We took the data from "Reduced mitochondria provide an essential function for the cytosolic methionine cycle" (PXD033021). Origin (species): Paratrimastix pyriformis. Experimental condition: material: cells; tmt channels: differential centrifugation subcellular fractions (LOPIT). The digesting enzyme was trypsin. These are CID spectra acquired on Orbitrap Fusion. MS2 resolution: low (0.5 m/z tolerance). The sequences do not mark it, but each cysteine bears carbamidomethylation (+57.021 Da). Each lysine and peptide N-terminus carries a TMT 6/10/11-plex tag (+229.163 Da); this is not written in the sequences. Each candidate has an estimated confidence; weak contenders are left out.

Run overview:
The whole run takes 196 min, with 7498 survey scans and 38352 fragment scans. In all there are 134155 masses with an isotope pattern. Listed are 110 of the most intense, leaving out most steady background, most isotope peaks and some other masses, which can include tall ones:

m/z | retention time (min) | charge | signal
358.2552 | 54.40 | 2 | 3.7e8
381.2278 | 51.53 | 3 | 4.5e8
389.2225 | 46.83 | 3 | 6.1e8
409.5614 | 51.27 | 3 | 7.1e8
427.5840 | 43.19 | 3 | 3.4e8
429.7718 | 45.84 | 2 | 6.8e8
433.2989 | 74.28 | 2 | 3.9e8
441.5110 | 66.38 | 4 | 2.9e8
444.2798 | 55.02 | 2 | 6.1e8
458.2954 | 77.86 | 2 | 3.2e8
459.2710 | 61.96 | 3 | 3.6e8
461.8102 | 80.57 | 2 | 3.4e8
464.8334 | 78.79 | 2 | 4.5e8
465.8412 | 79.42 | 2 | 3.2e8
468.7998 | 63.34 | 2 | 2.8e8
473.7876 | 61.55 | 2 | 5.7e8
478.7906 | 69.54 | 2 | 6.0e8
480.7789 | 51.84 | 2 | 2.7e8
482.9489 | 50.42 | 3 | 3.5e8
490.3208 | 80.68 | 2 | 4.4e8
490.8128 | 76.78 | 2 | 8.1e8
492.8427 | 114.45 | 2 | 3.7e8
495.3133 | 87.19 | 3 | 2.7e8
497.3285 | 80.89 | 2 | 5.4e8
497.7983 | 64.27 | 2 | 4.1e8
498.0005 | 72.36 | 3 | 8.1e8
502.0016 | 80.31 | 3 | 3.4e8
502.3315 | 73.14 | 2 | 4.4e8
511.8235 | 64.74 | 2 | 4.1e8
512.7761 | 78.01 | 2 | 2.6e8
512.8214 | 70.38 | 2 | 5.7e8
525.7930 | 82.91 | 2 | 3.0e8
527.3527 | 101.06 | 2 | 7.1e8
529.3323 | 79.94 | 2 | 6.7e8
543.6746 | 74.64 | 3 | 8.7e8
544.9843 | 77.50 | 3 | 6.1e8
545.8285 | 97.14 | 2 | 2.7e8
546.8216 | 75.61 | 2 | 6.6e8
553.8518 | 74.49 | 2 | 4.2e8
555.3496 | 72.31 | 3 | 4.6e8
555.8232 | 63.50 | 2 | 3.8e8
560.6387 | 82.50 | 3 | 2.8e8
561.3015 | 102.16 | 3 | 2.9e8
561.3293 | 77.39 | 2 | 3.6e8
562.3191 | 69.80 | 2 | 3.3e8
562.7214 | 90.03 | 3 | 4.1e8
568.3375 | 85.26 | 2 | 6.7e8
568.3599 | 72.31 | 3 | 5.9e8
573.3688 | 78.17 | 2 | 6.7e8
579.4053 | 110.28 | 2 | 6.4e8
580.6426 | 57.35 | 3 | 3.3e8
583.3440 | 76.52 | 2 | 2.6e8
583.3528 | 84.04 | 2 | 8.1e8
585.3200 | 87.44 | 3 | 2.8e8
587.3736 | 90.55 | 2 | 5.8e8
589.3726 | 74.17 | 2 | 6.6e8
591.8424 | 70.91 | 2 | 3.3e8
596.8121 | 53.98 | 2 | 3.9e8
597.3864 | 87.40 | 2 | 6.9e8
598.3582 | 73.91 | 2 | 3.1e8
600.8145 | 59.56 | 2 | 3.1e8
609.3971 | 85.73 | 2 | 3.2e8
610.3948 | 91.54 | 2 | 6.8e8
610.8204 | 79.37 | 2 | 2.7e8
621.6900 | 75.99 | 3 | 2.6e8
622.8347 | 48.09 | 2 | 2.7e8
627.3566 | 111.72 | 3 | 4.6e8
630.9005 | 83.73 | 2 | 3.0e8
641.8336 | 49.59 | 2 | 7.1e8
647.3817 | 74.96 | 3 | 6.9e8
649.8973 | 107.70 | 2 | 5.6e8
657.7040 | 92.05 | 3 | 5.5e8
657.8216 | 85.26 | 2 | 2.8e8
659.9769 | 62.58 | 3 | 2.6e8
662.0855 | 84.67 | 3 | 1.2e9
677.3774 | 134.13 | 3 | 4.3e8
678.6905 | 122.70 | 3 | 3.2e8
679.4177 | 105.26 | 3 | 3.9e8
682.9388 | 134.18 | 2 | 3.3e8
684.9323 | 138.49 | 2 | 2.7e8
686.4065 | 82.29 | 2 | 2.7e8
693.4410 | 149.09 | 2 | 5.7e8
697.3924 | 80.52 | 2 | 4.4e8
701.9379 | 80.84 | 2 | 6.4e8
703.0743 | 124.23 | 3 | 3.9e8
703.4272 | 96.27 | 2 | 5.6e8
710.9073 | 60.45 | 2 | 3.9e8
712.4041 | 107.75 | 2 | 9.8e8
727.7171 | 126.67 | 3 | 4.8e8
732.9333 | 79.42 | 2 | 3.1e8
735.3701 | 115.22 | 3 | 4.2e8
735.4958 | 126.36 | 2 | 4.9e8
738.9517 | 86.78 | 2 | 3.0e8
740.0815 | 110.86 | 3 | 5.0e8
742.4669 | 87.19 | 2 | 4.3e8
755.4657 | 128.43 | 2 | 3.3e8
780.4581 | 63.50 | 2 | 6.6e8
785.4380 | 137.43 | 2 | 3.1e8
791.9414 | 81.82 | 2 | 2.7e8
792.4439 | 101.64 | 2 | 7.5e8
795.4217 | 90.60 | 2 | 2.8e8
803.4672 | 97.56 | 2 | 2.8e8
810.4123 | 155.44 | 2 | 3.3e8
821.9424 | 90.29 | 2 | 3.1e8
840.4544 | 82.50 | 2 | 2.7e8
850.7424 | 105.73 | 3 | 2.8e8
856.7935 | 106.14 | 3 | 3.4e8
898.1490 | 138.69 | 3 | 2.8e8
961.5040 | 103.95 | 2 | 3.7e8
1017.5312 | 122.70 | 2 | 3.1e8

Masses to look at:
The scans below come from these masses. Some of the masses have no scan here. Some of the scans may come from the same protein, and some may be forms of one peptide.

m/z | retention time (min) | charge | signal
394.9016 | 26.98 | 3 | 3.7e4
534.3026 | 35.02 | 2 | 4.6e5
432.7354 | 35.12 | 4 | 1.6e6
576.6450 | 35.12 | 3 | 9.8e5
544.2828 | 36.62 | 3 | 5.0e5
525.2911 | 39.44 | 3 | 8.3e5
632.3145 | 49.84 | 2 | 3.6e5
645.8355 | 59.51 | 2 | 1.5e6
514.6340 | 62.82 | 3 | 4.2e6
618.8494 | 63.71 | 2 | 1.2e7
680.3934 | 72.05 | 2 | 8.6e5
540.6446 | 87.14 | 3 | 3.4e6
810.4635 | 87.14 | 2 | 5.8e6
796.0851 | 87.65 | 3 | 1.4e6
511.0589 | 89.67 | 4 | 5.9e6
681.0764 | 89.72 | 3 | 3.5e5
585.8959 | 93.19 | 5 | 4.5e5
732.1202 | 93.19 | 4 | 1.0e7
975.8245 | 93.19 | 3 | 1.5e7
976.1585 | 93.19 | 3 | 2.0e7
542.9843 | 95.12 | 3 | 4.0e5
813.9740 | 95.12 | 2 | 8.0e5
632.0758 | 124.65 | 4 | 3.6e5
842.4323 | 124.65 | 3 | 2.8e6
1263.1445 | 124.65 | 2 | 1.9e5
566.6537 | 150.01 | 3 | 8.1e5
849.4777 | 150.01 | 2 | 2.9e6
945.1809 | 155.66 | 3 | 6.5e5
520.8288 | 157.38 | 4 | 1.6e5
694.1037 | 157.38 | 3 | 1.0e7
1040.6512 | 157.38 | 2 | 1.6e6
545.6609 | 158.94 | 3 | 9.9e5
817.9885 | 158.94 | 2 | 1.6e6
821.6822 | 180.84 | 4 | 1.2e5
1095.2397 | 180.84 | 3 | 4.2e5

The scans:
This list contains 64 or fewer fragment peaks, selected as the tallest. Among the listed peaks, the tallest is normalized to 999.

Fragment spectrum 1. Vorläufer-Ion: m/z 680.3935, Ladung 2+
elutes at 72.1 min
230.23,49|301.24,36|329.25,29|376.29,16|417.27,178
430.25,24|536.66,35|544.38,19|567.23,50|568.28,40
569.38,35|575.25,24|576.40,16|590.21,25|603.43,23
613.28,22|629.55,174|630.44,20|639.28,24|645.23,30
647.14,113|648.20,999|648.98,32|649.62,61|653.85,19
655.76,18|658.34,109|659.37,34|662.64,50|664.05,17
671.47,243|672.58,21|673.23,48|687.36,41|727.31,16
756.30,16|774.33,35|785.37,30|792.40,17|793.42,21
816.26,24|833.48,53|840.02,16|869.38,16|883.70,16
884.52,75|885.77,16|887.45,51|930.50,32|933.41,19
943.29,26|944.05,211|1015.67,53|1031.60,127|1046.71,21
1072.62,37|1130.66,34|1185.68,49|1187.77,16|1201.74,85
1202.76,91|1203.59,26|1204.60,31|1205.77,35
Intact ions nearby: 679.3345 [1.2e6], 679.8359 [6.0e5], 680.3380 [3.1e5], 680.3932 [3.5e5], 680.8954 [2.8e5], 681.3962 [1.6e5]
Plausible peptides: {"VTNETIQGIR": "very high, 99%"}
Assignments:
301.24  a(1)
329.25  b(1)
430.25  b(2)
671.47  precursor-H2O(2+)
673.23  b(4)
687.36  y(6)
774.33  b(5)
887.45  b(6)
930.50  y(8)
1015.67  b(7)
1031.60  y(9)
1072.62  b(8)
1185.68  b(9)

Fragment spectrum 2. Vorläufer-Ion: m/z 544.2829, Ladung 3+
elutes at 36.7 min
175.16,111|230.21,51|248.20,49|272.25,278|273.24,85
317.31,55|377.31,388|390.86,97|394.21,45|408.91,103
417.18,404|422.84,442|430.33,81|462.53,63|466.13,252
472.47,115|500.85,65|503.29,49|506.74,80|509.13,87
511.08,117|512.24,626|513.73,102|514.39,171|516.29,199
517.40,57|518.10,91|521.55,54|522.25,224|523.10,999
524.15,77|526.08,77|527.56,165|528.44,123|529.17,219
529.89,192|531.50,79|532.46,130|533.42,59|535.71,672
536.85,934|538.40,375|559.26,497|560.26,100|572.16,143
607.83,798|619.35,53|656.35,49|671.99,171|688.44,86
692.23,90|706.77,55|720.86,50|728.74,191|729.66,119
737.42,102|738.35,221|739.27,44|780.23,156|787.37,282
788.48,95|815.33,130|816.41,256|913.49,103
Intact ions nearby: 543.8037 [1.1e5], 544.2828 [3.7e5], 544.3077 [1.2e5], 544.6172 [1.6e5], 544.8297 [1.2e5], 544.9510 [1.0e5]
Plausible peptides: {"SLEERPASDQNR": "very high, 99%"}
Assignments:
175.16  y(1)
317.31  b(1)
394.21  y(7)(2+)
417.18  y(3)
422.84  b(5)(2+)
430.33  b(2)
472.47  y(8)(2+)
506.74  b(7)(2+)
532.46  y(4)
533.42  y(4) M+1
536.85  y(9)(2+)
538.40  precursor-H2O(3+)
559.26  b(3)
560.26  b(3) M+1
607.83  b(9)(2+)
619.35  y(5)
671.99  b(10)(2+)
688.44  b(4)
728.74  b(11)(2+)
787.37  y(7)
788.48  y(7) M+1
816.41  a(5)

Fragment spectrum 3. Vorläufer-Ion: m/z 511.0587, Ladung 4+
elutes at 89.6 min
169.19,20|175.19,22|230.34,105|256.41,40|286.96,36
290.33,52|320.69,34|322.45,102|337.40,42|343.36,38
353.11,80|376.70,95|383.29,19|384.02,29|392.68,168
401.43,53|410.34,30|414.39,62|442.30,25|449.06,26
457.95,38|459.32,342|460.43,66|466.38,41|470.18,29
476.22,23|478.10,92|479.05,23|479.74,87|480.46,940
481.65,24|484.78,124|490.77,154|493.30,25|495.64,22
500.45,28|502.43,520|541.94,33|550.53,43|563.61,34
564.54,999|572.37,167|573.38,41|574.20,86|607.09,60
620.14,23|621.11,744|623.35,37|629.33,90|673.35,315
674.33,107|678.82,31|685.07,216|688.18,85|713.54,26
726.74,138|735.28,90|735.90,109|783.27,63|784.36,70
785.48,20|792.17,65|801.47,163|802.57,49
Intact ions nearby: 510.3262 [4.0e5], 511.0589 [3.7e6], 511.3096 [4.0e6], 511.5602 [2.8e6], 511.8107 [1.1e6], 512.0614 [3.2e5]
Plausible peptides: {"LVCKPAIQTIHFR": "very high, 99%"}
Assignments:
175.19  y(1)
230.34  y(3)(2+)
343.36  b(1)
401.43  y(6)(2+)
414.39  a(2)
457.95  y(7)(2+)
459.32  y(3)
460.43  y(3) M+1
480.46  b(4)(2+)
493.30  y(8)(2+)
541.94  y(9)(2+)
564.54  b(6)(2+)
572.37  y(4)
573.38  y(4) M+1
621.11  b(7)(2+)
673.35  y(5)
674.33  y(5) M+1
685.07  b(8)(2+)
735.90  b(9)(2+)
801.47  y(6)
802.57  y(6) M+1

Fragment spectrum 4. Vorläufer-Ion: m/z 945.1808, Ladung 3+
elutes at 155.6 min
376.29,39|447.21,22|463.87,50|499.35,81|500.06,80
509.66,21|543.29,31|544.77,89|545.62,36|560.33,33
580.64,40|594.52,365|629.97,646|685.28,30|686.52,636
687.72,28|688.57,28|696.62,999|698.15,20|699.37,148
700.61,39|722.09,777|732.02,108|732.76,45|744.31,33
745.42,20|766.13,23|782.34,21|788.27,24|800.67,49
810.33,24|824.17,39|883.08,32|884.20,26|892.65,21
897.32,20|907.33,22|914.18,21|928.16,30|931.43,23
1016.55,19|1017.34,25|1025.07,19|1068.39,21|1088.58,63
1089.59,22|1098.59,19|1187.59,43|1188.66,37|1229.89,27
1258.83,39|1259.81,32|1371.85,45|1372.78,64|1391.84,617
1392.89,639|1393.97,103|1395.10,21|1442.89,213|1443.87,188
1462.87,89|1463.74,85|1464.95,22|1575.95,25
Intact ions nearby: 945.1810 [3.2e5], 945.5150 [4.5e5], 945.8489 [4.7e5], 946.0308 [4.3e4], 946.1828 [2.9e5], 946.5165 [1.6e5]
Plausible peptides: unknown

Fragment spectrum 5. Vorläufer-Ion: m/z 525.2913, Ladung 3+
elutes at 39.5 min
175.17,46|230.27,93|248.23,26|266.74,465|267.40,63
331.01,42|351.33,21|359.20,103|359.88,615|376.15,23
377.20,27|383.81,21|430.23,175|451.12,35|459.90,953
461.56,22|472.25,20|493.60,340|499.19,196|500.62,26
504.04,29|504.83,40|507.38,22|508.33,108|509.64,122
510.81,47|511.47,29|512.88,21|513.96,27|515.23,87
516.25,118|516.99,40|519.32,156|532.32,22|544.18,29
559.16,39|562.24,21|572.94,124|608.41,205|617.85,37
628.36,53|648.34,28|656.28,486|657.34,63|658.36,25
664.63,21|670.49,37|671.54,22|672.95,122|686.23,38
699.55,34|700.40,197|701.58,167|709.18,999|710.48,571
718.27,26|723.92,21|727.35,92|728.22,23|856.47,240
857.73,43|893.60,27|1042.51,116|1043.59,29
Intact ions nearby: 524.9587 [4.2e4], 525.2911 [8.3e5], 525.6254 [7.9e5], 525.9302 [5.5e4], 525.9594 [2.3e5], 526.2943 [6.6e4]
Plausible peptides: {"EAPEAEGEKR": "very high, 99%"}
Assignments:
175.17  y(1)
266.74  y(2)(2+)
359.20  b(1)
359.88  y(4)(2+)
430.23  b(2)
459.90  y(6)(2+)
519.32  precursor-H2O(3+)
532.32  y(2)
572.94  y(8)(2+)
608.41  y(9)(2+)
628.36  a(4)
656.28  b(4)
657.34  b(4) M+1
700.40  b(9)(2+) or y(4)-H2O
727.35  b(5)
728.22  b(5) M+1
856.47  b(6)
1042.51  b(8)
1043.59  b(8) M+1

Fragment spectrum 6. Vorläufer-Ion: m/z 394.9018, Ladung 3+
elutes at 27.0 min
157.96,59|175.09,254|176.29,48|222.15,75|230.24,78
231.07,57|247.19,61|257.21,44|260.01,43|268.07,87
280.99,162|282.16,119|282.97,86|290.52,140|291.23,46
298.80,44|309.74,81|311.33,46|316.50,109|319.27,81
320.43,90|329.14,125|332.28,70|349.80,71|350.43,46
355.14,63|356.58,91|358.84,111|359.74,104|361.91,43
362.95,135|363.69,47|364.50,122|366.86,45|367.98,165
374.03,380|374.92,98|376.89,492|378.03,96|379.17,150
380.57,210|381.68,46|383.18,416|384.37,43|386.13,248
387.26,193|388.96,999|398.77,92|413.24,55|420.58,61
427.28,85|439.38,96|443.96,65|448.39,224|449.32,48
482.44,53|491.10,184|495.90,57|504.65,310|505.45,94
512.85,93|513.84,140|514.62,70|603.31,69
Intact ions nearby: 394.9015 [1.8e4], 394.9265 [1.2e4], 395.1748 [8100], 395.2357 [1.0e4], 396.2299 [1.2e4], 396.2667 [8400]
Plausible peptides: {"RGHTDVIR": "low, 50%"}
Assignments:
175.09  y(1)
386.13  b(1)
388.96  precursor-H2O(3+)
398.77  b(5)(2+)
448.39  b(6)(2+)
504.65  b(7)(2+)
603.31  y(5)

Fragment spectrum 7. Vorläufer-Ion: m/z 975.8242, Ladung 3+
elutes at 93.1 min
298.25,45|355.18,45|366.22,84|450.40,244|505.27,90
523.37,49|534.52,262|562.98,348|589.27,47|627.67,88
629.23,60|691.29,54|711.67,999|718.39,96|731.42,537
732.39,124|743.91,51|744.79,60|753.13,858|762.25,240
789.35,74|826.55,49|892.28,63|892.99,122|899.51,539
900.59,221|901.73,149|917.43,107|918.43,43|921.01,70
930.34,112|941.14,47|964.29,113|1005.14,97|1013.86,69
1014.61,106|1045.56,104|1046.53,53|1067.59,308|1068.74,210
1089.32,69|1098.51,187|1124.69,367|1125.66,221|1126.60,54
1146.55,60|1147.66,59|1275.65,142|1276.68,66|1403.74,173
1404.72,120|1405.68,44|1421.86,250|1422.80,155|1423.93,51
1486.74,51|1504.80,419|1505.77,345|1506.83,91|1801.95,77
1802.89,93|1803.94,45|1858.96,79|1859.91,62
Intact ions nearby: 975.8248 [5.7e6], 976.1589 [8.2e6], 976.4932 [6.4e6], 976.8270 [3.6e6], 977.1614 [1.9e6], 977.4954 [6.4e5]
Plausible peptides: {"DIMEAQQTEQTPAEGPAPAPEEK": "very high, 99%"}
Assignments:
366.22  y(4)(2+)
450.40  y(6)(2+)
505.27  y(2)
523.37  b(7)(2+)
534.52  y(8)(2+)
562.98  y(9)(2+)
589.27  b(3)
627.67  y(10)(2+)
711.67  y(12)(2+)
718.39  b(4)
731.42  y(4)
732.39  y(4) M+1
743.91  b(11)-H2O(2+)
753.13  b(11)(2+)
762.25  y(13)(2+)
789.35  b(5)
899.51  y(6)
900.59  y(6) M+1
917.43  b(6)
918.43  b(6) M+1
921.01  b(15)-H2O(2+)
930.34  b(15)(2+)
941.14  y(16)(2+)
1005.14  y(17)(2+) or b(17)-H2O(2+)
1045.56  b(7)
1046.53  b(7) M+1
1067.59  y(8)
1068.74  y(8) M+1
1098.51  b(19)(2+)
1124.69  y(9)
1125.66  y(9) M+1
1275.65  b(9) or b(22)(2+)
1403.74  b(10)
1404.72  b(10) M+1
1421.86  y(12)
1422.80  y(12) M+1
1486.74  b(11)-H2O
1504.80  b(11)
1505.77  b(11) M+1
1801.95  b(14)
1802.89  b(14) M+1
1858.96  b(15)
1859.91  b(15) M+1

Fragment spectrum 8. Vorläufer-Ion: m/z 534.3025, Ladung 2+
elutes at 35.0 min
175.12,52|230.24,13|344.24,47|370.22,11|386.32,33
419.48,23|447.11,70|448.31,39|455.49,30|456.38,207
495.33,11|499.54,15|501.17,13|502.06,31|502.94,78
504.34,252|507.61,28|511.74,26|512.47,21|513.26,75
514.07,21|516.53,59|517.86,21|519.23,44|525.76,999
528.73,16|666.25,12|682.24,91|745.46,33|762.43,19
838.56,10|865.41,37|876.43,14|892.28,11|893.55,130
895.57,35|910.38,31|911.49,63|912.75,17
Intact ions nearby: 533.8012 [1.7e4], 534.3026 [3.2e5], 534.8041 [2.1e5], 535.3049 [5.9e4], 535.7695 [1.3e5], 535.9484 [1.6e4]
Plausible peptides: {"RYAAAMR": "moderate, 80%"}
Assignments:
175.12  y(1)
386.32  b(1)
519.23  y(5)
525.76  precursor-H2O(2+)
682.24  y(6)
745.46  b(5)-NH3
762.43  b(5)
893.55  b(6)

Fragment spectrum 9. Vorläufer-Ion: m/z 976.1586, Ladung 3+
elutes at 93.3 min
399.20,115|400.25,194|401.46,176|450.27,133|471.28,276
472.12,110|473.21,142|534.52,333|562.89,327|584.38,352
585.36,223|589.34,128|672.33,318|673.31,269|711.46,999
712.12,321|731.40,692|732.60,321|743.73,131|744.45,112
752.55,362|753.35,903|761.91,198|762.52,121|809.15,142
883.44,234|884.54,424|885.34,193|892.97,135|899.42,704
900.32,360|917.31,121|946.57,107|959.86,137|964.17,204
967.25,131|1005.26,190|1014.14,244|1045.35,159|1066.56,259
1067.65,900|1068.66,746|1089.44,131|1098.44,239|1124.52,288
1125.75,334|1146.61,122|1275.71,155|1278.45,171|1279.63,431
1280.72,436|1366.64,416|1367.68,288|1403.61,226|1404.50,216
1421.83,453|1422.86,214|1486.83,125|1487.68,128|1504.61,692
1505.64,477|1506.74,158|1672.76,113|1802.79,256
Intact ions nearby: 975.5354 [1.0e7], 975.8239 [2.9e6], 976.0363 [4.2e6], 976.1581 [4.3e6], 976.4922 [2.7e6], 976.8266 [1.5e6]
Plausible peptides: {"DIMEAQQTEQTPAEGPAPAPEEK picked at isotope +1": "very high, 99%"}
Assignments:
450.27  y(6)(2+)
534.52  y(8)(2+)
562.89  y(9)(2+)
589.34  b(3)
711.46  y(12)(2+)
731.40  y(4)
743.73  b(11)-H2O(2+)
753.35  b(11)(2+)
761.91  y(13)(2+)
899.42  y(6)
900.32  y(6) M+1
917.31  b(6)
1005.26  y(17)(2+) or b(17)-H2O(2+)
1014.14  b(17)(2+)
1045.35  b(7)
1067.65  y(8)
1068.66  y(8) M+1
1098.44  b(19)(2+)
1124.52  y(9)
1146.61  b(8) or b(20)(2+)
1275.71  b(22)(2+) or b(9)
1403.61  b(10)
1404.50  b(10) M+1
1421.83  y(12)
1422.86  y(12) M+1
1504.61  b(11)
1505.64  b(11) M+1
1672.76  b(13)

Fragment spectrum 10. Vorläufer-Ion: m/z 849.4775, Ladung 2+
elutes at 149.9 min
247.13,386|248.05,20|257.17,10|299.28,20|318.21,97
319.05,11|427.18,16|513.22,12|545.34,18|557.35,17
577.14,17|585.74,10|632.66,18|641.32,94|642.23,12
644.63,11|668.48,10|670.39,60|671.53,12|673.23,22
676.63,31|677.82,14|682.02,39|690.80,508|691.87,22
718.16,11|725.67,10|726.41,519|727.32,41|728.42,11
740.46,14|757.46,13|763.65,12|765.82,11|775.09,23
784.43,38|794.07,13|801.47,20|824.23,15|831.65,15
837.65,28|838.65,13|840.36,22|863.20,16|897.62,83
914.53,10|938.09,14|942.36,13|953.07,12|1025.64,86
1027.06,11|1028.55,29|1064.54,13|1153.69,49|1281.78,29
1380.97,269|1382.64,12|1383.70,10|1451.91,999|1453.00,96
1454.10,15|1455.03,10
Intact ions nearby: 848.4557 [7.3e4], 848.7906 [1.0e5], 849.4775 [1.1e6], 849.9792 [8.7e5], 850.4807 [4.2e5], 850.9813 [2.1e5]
Plausible peptides: {"VLDINLQQQVAPM": "very high, 99%"}
Assignments:
247.13  y(2)
318.21  y(3)
545.34  y(5)
670.39  b(4)
671.53  b(4) M+1
673.23  y(6)
840.36  precursor-H2O(2+)
897.62  b(6)
1025.64  b(7)
1028.55  y(9)
1153.69  b(8)
1281.78  b(9)
1380.97  b(10)
1451.91  b(11)
1453.00  b(11) M+1

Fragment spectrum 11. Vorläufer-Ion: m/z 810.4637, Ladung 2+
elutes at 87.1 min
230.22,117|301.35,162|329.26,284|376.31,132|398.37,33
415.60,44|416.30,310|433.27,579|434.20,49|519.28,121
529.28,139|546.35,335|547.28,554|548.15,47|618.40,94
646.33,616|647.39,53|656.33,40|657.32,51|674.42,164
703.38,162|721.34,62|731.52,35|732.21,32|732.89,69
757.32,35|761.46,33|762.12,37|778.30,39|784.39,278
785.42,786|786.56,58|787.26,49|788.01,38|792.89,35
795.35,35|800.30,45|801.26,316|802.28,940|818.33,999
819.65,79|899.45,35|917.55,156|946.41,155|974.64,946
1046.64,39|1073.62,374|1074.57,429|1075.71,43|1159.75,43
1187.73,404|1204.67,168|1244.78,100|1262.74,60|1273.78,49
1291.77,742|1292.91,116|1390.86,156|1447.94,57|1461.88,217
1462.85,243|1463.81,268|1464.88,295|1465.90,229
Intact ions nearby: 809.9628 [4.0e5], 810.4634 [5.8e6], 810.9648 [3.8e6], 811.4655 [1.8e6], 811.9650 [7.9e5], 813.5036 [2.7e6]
Plausible peptides: {"VSMVGDQQIGK": "very high, 99%"}
Assignments:
301.35  a(1)
329.26  b(1)
376.31  y(1)
398.37  b(2)-H2O
416.30  b(2)
433.27  y(2)
434.20  y(2) M+1
519.28  a(3)
529.28  b(3)-H2O
546.35  y(3)
547.28  b(3)
548.15  b(3) M+1
618.40  a(4)
646.33  b(4)
647.39  b(4) M+1
656.33  y(4)-H2O
657.32  y(4)-NH3
674.42  y(4)
703.38  b(5)
785.42  y(5)-NH3
786.56  y(5)-NH3 M+1
800.30  b(6)-H2O
801.26  precursor-H2O(2+)
818.33  b(6)
899.45  y(6)-H2O
917.55  y(6)
946.41  b(7)
974.64  y(7)
1046.64  a(8)
1073.62  y(8)
1074.57  b(8)
1075.71  b(8) M+1
1187.73  b(9)
1204.67  y(9)
1244.78  b(10)
1273.78  y(10)-H2O
1291.77  y(10)
1292.91  y(10) M+1

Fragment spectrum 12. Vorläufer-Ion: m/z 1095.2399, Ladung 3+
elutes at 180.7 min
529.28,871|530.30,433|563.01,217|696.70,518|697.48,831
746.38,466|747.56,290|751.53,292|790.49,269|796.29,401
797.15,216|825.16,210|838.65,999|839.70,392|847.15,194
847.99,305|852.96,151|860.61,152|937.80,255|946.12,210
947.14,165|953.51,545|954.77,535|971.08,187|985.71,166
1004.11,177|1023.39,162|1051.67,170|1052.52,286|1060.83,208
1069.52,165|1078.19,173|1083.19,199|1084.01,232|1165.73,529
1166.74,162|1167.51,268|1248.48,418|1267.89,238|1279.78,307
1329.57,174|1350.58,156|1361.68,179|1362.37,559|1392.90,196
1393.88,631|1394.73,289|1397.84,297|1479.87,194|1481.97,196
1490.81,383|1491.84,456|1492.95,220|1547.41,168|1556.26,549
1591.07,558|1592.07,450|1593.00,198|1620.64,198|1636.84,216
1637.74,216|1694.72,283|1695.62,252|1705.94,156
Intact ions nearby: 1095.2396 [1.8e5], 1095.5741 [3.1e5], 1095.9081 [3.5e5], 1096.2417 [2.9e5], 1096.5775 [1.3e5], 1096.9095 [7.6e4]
Plausible peptides: {"SLVPLVDPTQIVVGGWDINNM[Oxidation]NLADAMR": "high, 90%", "SLVPLVDPTQIVVGGWDINNMNLADAM[Oxidation]R": "very low, 5%"}
Localization is not certain.
Assignments, taking the likeliest candidate:
529.28  b(3)
790.49  y(7)
838.65  b(6)
839.70  b(6) M+1
852.96  b(15)(2+)
946.12  b(16)(2+)
953.51  b(7)
1165.73  y(10)
1166.74  y(10) M+1
1279.78  b(10)
1329.57  y(24)(2+)
1361.68  b(23)(2+)
1392.90  b(11)
1393.88  y(12)
1394.73  y(12) M+1
1491.84  b(12)
1492.95  b(12) M+1
1591.07  b(13)
1592.07  b(13) M+1
1636.84  y(14)
1637.74  y(14) M+1

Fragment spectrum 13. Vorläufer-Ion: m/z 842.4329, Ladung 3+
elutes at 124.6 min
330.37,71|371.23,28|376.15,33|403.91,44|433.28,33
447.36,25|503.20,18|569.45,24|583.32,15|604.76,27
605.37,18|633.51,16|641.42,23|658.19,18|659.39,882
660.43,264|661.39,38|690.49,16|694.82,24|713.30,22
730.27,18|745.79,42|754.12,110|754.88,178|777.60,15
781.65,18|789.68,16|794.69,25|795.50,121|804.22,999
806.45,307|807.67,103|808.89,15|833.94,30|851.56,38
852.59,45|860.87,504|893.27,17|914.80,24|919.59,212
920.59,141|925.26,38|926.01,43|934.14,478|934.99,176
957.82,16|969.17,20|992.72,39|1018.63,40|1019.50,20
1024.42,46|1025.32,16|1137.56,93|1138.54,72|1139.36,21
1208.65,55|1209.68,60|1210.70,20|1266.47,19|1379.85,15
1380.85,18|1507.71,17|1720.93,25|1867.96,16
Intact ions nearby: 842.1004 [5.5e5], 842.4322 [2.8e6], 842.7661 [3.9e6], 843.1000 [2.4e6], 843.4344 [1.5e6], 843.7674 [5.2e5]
Plausible peptides: {"SSVCDDMIAGNQVLFPEGK": "very high, 99%"}
Assignments:
330.37  y(4)(2+)
403.91  y(5)(2+)
433.28  y(2)
604.76  b(9)(2+)
641.42  y(4)-H2O
659.39  y(4)
660.43  y(4) M+1
694.82  y(11)(2+)
754.12  b(12)(2+)
804.22  b(13)(2+)
806.45  y(5)
851.56  b(14)-H2O(2+)
860.87  b(14)(2+)
919.59  y(6)
920.59  y(6) M+1
934.14  b(15)(2+)
1018.63  y(7)
1019.50  y(7) M+1
1024.42  b(7)
1025.32  b(7) M+1
1137.56  b(8)
1138.54  b(8) M+1
1208.65  b(9)
1507.71  b(12)

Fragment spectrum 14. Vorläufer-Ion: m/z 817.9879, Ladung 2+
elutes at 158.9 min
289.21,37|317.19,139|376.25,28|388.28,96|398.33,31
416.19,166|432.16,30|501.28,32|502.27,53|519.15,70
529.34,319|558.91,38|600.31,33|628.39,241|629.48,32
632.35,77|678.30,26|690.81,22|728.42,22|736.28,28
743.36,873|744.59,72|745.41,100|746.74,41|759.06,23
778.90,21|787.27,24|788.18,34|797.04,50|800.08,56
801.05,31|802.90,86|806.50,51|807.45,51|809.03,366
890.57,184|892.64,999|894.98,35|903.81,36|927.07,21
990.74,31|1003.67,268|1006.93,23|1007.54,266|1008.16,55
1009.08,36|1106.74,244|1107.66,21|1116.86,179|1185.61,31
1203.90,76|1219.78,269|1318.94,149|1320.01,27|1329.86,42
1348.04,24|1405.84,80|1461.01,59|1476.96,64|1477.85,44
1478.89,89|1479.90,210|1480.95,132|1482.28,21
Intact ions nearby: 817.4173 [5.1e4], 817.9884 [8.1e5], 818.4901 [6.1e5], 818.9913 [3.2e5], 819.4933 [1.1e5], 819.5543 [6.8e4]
Plausible peptides: {"SVLVDFLISSGIR": "very high, 99%"}
Assignments:
289.21  a(1)
317.19  b(1)
388.28  a(2)
398.33  b(2)-H2O
416.19  b(2)
432.16  y(4)
502.27  y(5)-NH3
519.15  y(5)
529.34  b(3)
600.31  a(4)
628.39  b(4)
629.48  b(4) M+1
632.35  y(6)
728.42  y(7)-NH3
743.36  b(5)
745.41  y(7)
809.03  precursor-H2O(2+)
890.57  b(6)
892.64  y(8)
1003.67  b(7)
1007.54  y(9)
1106.74  y(10)
1107.66  y(10) M+1
1116.86  b(8)
1185.61  b(9)-H2O
1203.90  b(9)
1219.78  y(11)
1318.94  y(12)
1320.01  y(12) M+1
1329.86  b(11)-H2O
1461.01  b(12)

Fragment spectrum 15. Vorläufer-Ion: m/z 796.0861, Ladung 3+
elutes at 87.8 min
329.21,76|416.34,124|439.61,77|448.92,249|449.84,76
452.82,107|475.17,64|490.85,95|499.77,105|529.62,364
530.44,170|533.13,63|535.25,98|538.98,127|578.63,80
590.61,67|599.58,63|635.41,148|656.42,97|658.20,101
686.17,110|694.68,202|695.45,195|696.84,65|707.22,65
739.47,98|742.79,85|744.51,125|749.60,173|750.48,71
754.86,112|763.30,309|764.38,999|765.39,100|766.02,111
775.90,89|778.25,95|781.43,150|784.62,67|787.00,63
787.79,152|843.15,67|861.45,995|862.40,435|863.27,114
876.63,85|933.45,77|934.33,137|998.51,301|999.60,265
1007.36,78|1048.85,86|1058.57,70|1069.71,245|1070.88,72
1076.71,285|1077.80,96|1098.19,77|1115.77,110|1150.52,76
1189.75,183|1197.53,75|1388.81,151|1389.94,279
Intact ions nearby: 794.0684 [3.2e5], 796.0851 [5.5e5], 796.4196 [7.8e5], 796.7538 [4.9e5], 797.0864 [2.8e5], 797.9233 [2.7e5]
Plausible peptides: {"SVITNCTALQAHPEVYTPR": "very high, 99%"}
Assignments:
416.34  b(2)
499.77  y(8)(2+)
529.62  b(3)
530.44  b(3) M+1
535.25  y(9)(2+)
590.61  y(10)-H2O(2+)
599.58  y(10)(2+)
635.41  y(5)
686.17  b(11)-H2O(2+)
744.51  b(5)
763.30  b(12)(2+)
764.38  y(6)
765.39  y(6) M+1
861.45  y(7)
862.40  y(7) M+1
876.63  b(14)(2+) or a(6)
998.51  y(8)
1069.71  y(9)
1070.88  y(9) M+1
1076.71  b(8)
1077.80  b(8) M+1
1189.75  b(9)
1197.53  y(10)
1388.81  b(11)

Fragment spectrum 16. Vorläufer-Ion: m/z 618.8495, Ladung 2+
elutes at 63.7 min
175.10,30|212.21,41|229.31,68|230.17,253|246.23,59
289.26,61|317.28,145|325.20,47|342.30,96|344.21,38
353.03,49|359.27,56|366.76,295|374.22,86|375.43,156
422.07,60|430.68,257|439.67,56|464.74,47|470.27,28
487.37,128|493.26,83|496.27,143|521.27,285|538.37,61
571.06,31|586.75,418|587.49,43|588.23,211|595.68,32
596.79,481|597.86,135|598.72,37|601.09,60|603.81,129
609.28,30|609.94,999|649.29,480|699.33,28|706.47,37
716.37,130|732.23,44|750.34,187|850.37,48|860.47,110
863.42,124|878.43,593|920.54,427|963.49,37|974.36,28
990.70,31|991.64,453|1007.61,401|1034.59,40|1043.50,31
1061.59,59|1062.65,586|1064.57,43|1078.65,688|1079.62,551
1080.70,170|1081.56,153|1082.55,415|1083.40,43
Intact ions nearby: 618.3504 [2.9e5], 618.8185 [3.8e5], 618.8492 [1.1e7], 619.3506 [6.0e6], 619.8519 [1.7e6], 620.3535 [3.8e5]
Plausible peptides: {"SGFQTQLAR": "very high, 99%"}
Assignments:
175.10  y(1)
246.23  y(2)
289.26  a(1)
317.28  b(1)
342.30  y(3)-NH3
359.27  y(3)
374.22  b(2)
470.27  y(4)-NH3
487.37  y(4)
493.26  a(3)
521.27  b(3)
588.23  y(5)
609.94  precursor-H2O(2+)
649.29  b(4)
699.33  y(6)-NH3
716.37  y(6)
732.23  b(5)-H2O
750.34  b(5)
860.47  b(6)-H2O
863.42  y(7)
878.43  b(6)
920.54  y(8)
963.49  a(7)
974.36  b(7)-NH3
991.64  b(7)
1034.59  a(8)
1062.65  b(8)

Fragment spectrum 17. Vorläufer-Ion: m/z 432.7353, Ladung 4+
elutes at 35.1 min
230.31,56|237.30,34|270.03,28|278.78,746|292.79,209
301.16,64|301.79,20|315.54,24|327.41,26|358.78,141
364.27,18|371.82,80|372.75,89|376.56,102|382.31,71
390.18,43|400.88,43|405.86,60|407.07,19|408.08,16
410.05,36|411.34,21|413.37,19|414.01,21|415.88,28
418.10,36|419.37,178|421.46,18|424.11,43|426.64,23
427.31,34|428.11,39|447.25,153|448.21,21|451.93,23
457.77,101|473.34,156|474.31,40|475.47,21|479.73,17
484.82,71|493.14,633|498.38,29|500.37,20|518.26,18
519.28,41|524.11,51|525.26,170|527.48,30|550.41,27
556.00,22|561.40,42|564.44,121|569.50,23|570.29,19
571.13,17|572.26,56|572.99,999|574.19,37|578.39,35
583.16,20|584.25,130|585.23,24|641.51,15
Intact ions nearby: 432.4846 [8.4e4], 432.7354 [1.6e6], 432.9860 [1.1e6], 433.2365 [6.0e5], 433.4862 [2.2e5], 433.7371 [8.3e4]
Plausible peptides: {"CGHCNQLRPK": "very high, 99%"}
Assignments:
292.79  b(3)(2+)
372.75  b(4)(2+)
390.18  b(1)
419.37  b(8)(3+) or a(2)
447.25  b(2)
448.21  b(2) M+1
473.34  y(2)
474.31  y(2) M+1
493.14  y(6)(2+)
572.99  y(7)(2+)
584.25  b(3)
585.23  b(3) M+1

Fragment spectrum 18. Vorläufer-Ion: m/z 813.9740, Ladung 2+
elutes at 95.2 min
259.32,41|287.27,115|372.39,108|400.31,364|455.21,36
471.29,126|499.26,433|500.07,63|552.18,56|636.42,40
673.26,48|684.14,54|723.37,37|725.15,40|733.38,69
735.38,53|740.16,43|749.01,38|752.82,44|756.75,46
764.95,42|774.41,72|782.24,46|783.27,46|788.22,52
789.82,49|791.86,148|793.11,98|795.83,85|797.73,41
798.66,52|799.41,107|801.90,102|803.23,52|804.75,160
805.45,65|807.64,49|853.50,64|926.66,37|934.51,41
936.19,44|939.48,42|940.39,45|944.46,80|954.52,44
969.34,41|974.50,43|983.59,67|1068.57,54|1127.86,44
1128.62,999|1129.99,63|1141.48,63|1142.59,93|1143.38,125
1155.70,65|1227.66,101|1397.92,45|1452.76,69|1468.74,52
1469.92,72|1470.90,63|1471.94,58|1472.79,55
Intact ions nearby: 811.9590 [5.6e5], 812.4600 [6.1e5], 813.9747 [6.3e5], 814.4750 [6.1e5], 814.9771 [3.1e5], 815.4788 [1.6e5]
Plausible peptides: {"GLVPSGLTGGSPTVR": "very high, 99%"}
Assignments:
259.32  a(1)
287.27  b(1)
372.39  a(2)
400.31  b(2)
455.21  y(4)-NH3
471.29  a(3)
499.26  b(3)
500.07  b(3) M+1
673.26  y(7)
774.41  y(8)
804.75  precursor-H2O(2+)
853.50  b(7)
944.46  y(10)
954.52  b(8)
983.59  a(9)
1068.57  b(10)
1128.62  y(12)
1155.70  b(11)
1227.66  y(13)
1452.76  b(14)

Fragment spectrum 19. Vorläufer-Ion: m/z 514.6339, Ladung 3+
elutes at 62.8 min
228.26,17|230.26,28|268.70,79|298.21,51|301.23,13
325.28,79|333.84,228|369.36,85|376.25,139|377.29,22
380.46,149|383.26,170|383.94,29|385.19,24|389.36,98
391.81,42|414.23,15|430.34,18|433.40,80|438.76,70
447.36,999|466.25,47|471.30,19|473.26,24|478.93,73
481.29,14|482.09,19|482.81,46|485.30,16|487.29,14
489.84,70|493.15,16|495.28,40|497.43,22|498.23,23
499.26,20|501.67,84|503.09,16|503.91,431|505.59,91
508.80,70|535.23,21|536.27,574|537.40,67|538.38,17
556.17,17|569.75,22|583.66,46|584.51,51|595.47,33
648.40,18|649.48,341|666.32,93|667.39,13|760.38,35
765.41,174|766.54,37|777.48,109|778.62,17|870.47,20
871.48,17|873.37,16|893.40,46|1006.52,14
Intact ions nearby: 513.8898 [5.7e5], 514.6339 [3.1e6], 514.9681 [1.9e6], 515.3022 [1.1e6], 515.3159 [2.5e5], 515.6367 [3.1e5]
Plausible peptides: {"VHEAVQICK": "very high, 99%"}
Assignments:
268.70  y(2)(2+)
298.21  b(3)(2+)
333.84  b(4)(2+)
376.25  y(1)
377.29  y(1) M+1
383.26  b(5)(2+)
389.36  y(4)(2+)
447.36  b(6)(2+)
466.25  b(2)
503.91  b(7)(2+)
536.27  y(2)
537.40  y(2) M+1
649.48  y(3)
666.32  b(4)
667.39  b(4) M+1
760.38  y(4)-NH3
765.41  b(5)
766.54  b(5) M+1
777.48  y(4)
778.62  y(4) M+1
893.40  b(6)
1006.52  b(7)

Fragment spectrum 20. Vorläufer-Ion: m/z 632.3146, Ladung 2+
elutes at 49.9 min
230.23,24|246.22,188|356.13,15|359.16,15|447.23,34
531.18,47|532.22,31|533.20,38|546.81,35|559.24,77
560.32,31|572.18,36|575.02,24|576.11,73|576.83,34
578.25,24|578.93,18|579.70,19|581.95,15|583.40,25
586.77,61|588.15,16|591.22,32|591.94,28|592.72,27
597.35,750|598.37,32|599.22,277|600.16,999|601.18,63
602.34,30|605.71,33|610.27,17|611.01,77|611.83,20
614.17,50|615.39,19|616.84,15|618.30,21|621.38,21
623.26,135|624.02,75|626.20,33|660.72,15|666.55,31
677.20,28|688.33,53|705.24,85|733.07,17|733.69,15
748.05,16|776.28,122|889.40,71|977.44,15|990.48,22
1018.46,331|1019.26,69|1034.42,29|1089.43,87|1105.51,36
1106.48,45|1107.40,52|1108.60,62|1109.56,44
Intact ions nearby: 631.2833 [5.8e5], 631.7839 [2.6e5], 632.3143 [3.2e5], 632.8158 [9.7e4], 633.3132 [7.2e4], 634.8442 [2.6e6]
Plausible peptides: {"GCEEALEAR": "very high, 99%"}
Assignments:
246.22  y(2)
447.23  b(2)
559.24  y(5)
560.32  y(5) M+1
576.11  b(3)
623.26  precursor-H2O(2+)
677.20  a(4)
688.33  y(6)
705.24  b(4)
776.28  b(5)
889.40  b(6)
1018.46  b(7)
1019.26  b(7) M+1
1089.43  b(8)

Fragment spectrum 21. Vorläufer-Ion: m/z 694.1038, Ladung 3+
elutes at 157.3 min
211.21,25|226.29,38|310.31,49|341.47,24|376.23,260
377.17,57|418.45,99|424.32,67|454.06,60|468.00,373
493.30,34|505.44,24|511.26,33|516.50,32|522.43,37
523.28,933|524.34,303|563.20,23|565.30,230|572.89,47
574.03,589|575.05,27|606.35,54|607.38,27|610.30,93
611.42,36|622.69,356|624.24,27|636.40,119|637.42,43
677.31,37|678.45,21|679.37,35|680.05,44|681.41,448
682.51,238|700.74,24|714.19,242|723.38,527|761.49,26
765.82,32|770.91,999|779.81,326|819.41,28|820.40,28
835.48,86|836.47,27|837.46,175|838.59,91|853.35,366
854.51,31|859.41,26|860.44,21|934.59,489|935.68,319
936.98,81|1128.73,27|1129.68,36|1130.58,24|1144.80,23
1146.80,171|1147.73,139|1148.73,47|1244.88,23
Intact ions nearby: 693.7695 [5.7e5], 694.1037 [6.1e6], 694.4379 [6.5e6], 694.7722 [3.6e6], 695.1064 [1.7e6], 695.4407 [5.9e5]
Plausible peptides: {"APLVAPGVPLVNSLFK": "very high, 99%"}
Assignments:
376.23  y(1)
377.17  y(1) M+1
418.45  b(7)(2+)
468.00  b(8)(2+)
493.30  b(3)-H2O
511.26  b(3)
523.28  y(2)
524.34  y(2) M+1
565.30  y(8)-NH3(2+) or y(8)-H2O(2+)
572.89  b(10)(2+)
574.03  y(8)(2+)
610.30  b(4)
611.42  b(4) M+1
622.69  b(11)(2+)
636.40  y(3)
637.42  y(3) M+1
679.37  b(12)(2+)
681.41  b(5)
682.51  b(5) M+1
714.19  b(13)-H2O(2+)
723.38  y(4)
779.81  b(14)(2+)
819.41  y(5)-H2O
820.40  y(5)-NH3
835.48  b(7)
836.47  b(7) M+1
837.46  y(5)
838.59  y(5) M+1
853.35  b(15)(2+)
934.59  b(8)
935.68  b(8) M+1
1129.68  y(8)-NH3
1130.58  y(8)-NH3 M+1
1144.80  b(10)
1146.80  y(8)
1147.73  y(8) M+1

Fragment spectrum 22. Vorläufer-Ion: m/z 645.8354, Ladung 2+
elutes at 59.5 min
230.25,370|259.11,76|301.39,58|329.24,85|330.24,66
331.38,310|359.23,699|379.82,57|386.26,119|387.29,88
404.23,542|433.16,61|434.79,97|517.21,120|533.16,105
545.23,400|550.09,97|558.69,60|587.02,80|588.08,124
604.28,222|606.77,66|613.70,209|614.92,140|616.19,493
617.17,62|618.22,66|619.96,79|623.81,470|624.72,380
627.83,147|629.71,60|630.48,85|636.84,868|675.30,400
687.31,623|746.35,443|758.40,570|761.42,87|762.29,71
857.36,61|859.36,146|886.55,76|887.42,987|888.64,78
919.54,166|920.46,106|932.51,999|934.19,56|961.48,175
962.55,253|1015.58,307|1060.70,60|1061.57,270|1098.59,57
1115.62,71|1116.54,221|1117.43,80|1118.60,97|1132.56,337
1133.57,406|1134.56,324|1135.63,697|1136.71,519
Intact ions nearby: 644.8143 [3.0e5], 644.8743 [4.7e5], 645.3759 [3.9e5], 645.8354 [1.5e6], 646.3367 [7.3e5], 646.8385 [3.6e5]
Plausible peptides: {"EWAAAEQTR": "very high, 99%"}
Assignments:
259.11  y(2)-NH3
329.24  y(6)-H2O(2+)
359.23  b(1)
386.26  y(3)-H2O
404.23  y(3)
517.21  a(2)
533.16  y(4)
545.23  b(2)
604.28  y(5)
616.19  b(3)
617.17  b(3) M+1
636.84  precursor-H2O(2+)
675.30  y(6)
687.31  b(4)
746.35  y(7)
758.40  b(5)
887.42  b(6)
932.51  y(8)
1015.58  b(7)
1098.59  b(8)-H2O
1116.54  b(8)
1117.43  b(8) M+1

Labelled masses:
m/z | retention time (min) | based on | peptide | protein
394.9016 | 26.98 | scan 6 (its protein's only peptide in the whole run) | RGHTDVIR (uncertain) | Uncharacterized protein (A0ABQ8UKM5), if the peptide is right (rests on one peptide)
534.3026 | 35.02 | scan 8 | RYAAAMR (uncertain) | Septum-promoting GTP-binding protein 1 (A0ABQ8UVF3), if the peptide is right
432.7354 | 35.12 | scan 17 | CGHCNQLRPK | Ubiquitin-60S ribosomal protein L40 (A0ABQ8UVH7)
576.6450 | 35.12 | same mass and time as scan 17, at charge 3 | CGHCNQLRPK | Ubiquitin-60S ribosomal protein L40 (A0ABQ8UVH7)
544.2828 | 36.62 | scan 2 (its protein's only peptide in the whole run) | SLEERPASDQNR | Intraflagellar transport protein 22 (A0ABQ8UUC7) (rests on one peptide)
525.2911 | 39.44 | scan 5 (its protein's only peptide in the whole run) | EAPEAEGEKR | Glutathione S-transferase 1 (A0ABQ8UQQ1) (rests on one peptide)
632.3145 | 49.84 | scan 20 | GCEEALEAR | Cell envelope integrity protein TolA (A0ABQ8US02)
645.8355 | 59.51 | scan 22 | EWAAAEQTR | Cell envelope integrity protein TolA (A0ABQ8US02)
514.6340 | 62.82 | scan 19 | VHEAVQICK | DnaJ subfamily C member 7 (A0ABQ8UT24)
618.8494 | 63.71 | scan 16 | SGFQTQLAR | Uncharacterized protein (A0ABQ8UTF4)
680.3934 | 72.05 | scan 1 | VTNETIQGIR | Multidrug resistance-associated protein (A0ABQ8UDV7)
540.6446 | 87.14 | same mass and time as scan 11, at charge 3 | VSMVGDQQIGK | Septum-promoting GTP-binding protein 1 (A0ABQ8UVF3)
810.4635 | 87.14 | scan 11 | VSMVGDQQIGK | Septum-promoting GTP-binding protein 1 (A0ABQ8UVF3)
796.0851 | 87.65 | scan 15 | SVITNCTALQAHPEVYTPR | DnaJ subfamily C member 7 (A0ABQ8UT24)
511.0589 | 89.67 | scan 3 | LVCKPAIQTIHFR | inositol-3-phosphate synthase (A0ABQ8USF5)
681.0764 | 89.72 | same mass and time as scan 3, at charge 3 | LVCKPAIQTIHFR | inositol-3-phosphate synthase (A0ABQ8USF5)
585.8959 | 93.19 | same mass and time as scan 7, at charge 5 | DIMEAQQTEQTPAEGPAPAPEEK | Uncharacterized protein (A0ABQ8UTF4)
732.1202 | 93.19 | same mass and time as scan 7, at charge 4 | DIMEAQQTEQTPAEGPAPAPEEK | Uncharacterized protein (A0ABQ8UTF4)
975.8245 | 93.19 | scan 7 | DIMEAQQTEQTPAEGPAPAPEEK | Uncharacterized protein (A0ABQ8UTF4)
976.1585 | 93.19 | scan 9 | DIMEAQQTEQTPAEGPAPAPEEK picked at isotope +1 | Uncharacterized protein (A0ABQ8UTF4)
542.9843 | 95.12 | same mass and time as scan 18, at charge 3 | GLVPSGLTGGSPTVR | Cell envelope integrity protein TolA (A0ABQ8US02)
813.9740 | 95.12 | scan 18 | GLVPSGLTGGSPTVR | Cell envelope integrity protein TolA (A0ABQ8US02)
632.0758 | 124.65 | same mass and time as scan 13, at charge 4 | SSVCDDMIAGNQVLFPEGK | inositol-3-phosphate synthase (A0ABQ8USF5)
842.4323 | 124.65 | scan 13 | SSVCDDMIAGNQVLFPEGK | inositol-3-phosphate synthase (A0ABQ8USF5)
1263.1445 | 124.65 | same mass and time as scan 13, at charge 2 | SSVCDDMIAGNQVLFPEGK | inositol-3-phosphate synthase (A0ABQ8USF5)
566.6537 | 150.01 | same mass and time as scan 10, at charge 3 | VLDINLQQQVAPM | inositol-3-phosphate synthase (A0ABQ8USF5)
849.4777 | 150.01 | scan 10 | VLDINLQQQVAPM | inositol-3-phosphate synthase (A0ABQ8USF5)
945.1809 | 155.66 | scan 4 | unknown | -
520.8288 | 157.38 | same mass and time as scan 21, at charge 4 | APLVAPGVPLVNSLFK | inositol-3-phosphate synthase (A0ABQ8USF5)
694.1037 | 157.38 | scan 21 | APLVAPGVPLVNSLFK | inositol-3-phosphate synthase (A0ABQ8USF5)
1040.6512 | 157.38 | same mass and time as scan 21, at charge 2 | APLVAPGVPLVNSLFK | inositol-3-phosphate synthase (A0ABQ8USF5)
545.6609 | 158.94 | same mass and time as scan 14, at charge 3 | SVLVDFLISSGIR | inositol-3-phosphate synthase (A0ABQ8USF5)
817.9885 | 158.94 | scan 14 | SVLVDFLISSGIR | inositol-3-phosphate synthase (A0ABQ8USF5)
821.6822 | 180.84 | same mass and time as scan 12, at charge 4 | SLVPLVDPTQIVVGGWDINNM[Oxidation]NLADAMR (site uncertain) | inositol-3-phosphate synthase (A0ABQ8USF5)
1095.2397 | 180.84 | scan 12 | SLVPLVDPTQIVVGGWDINNM[Oxidation]NLADAMR (site uncertain) | inositol-3-phosphate synthase (A0ABQ8USF5)

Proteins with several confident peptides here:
- Scans 3, 10, 12, 13, 14 and 21: 6 peptides of inositol-3-phosphate synthase (PAPYR_1227, A0ABQ8USF5). These scans cover residues 36-48, 121-148, 152-164, 312-324, 356-374 and 472-487 of its 530 residues.
- Scans 7, 9 and 16: 2 peptides of Uncharacterized protein (PAPYR_1050, A0ABQ8UTF4). These scans cover residues 52-83 of its 247 residues.
- Scans 15 and 19: 2 peptides of DnaJ subfamily C member 7 (PAPYR_2266, A0ABQ8UT24). These scans cover residues 1403-1411 and 1550-1568 of its 1709 residues.
- Scans 18, 20 and 22: 3 peptides of Cell envelope integrity protein TolA (PAPYR_3862, A0ABQ8US02). These scans cover residues 193-207, 650-658 and 698-706 of its 2457 residues.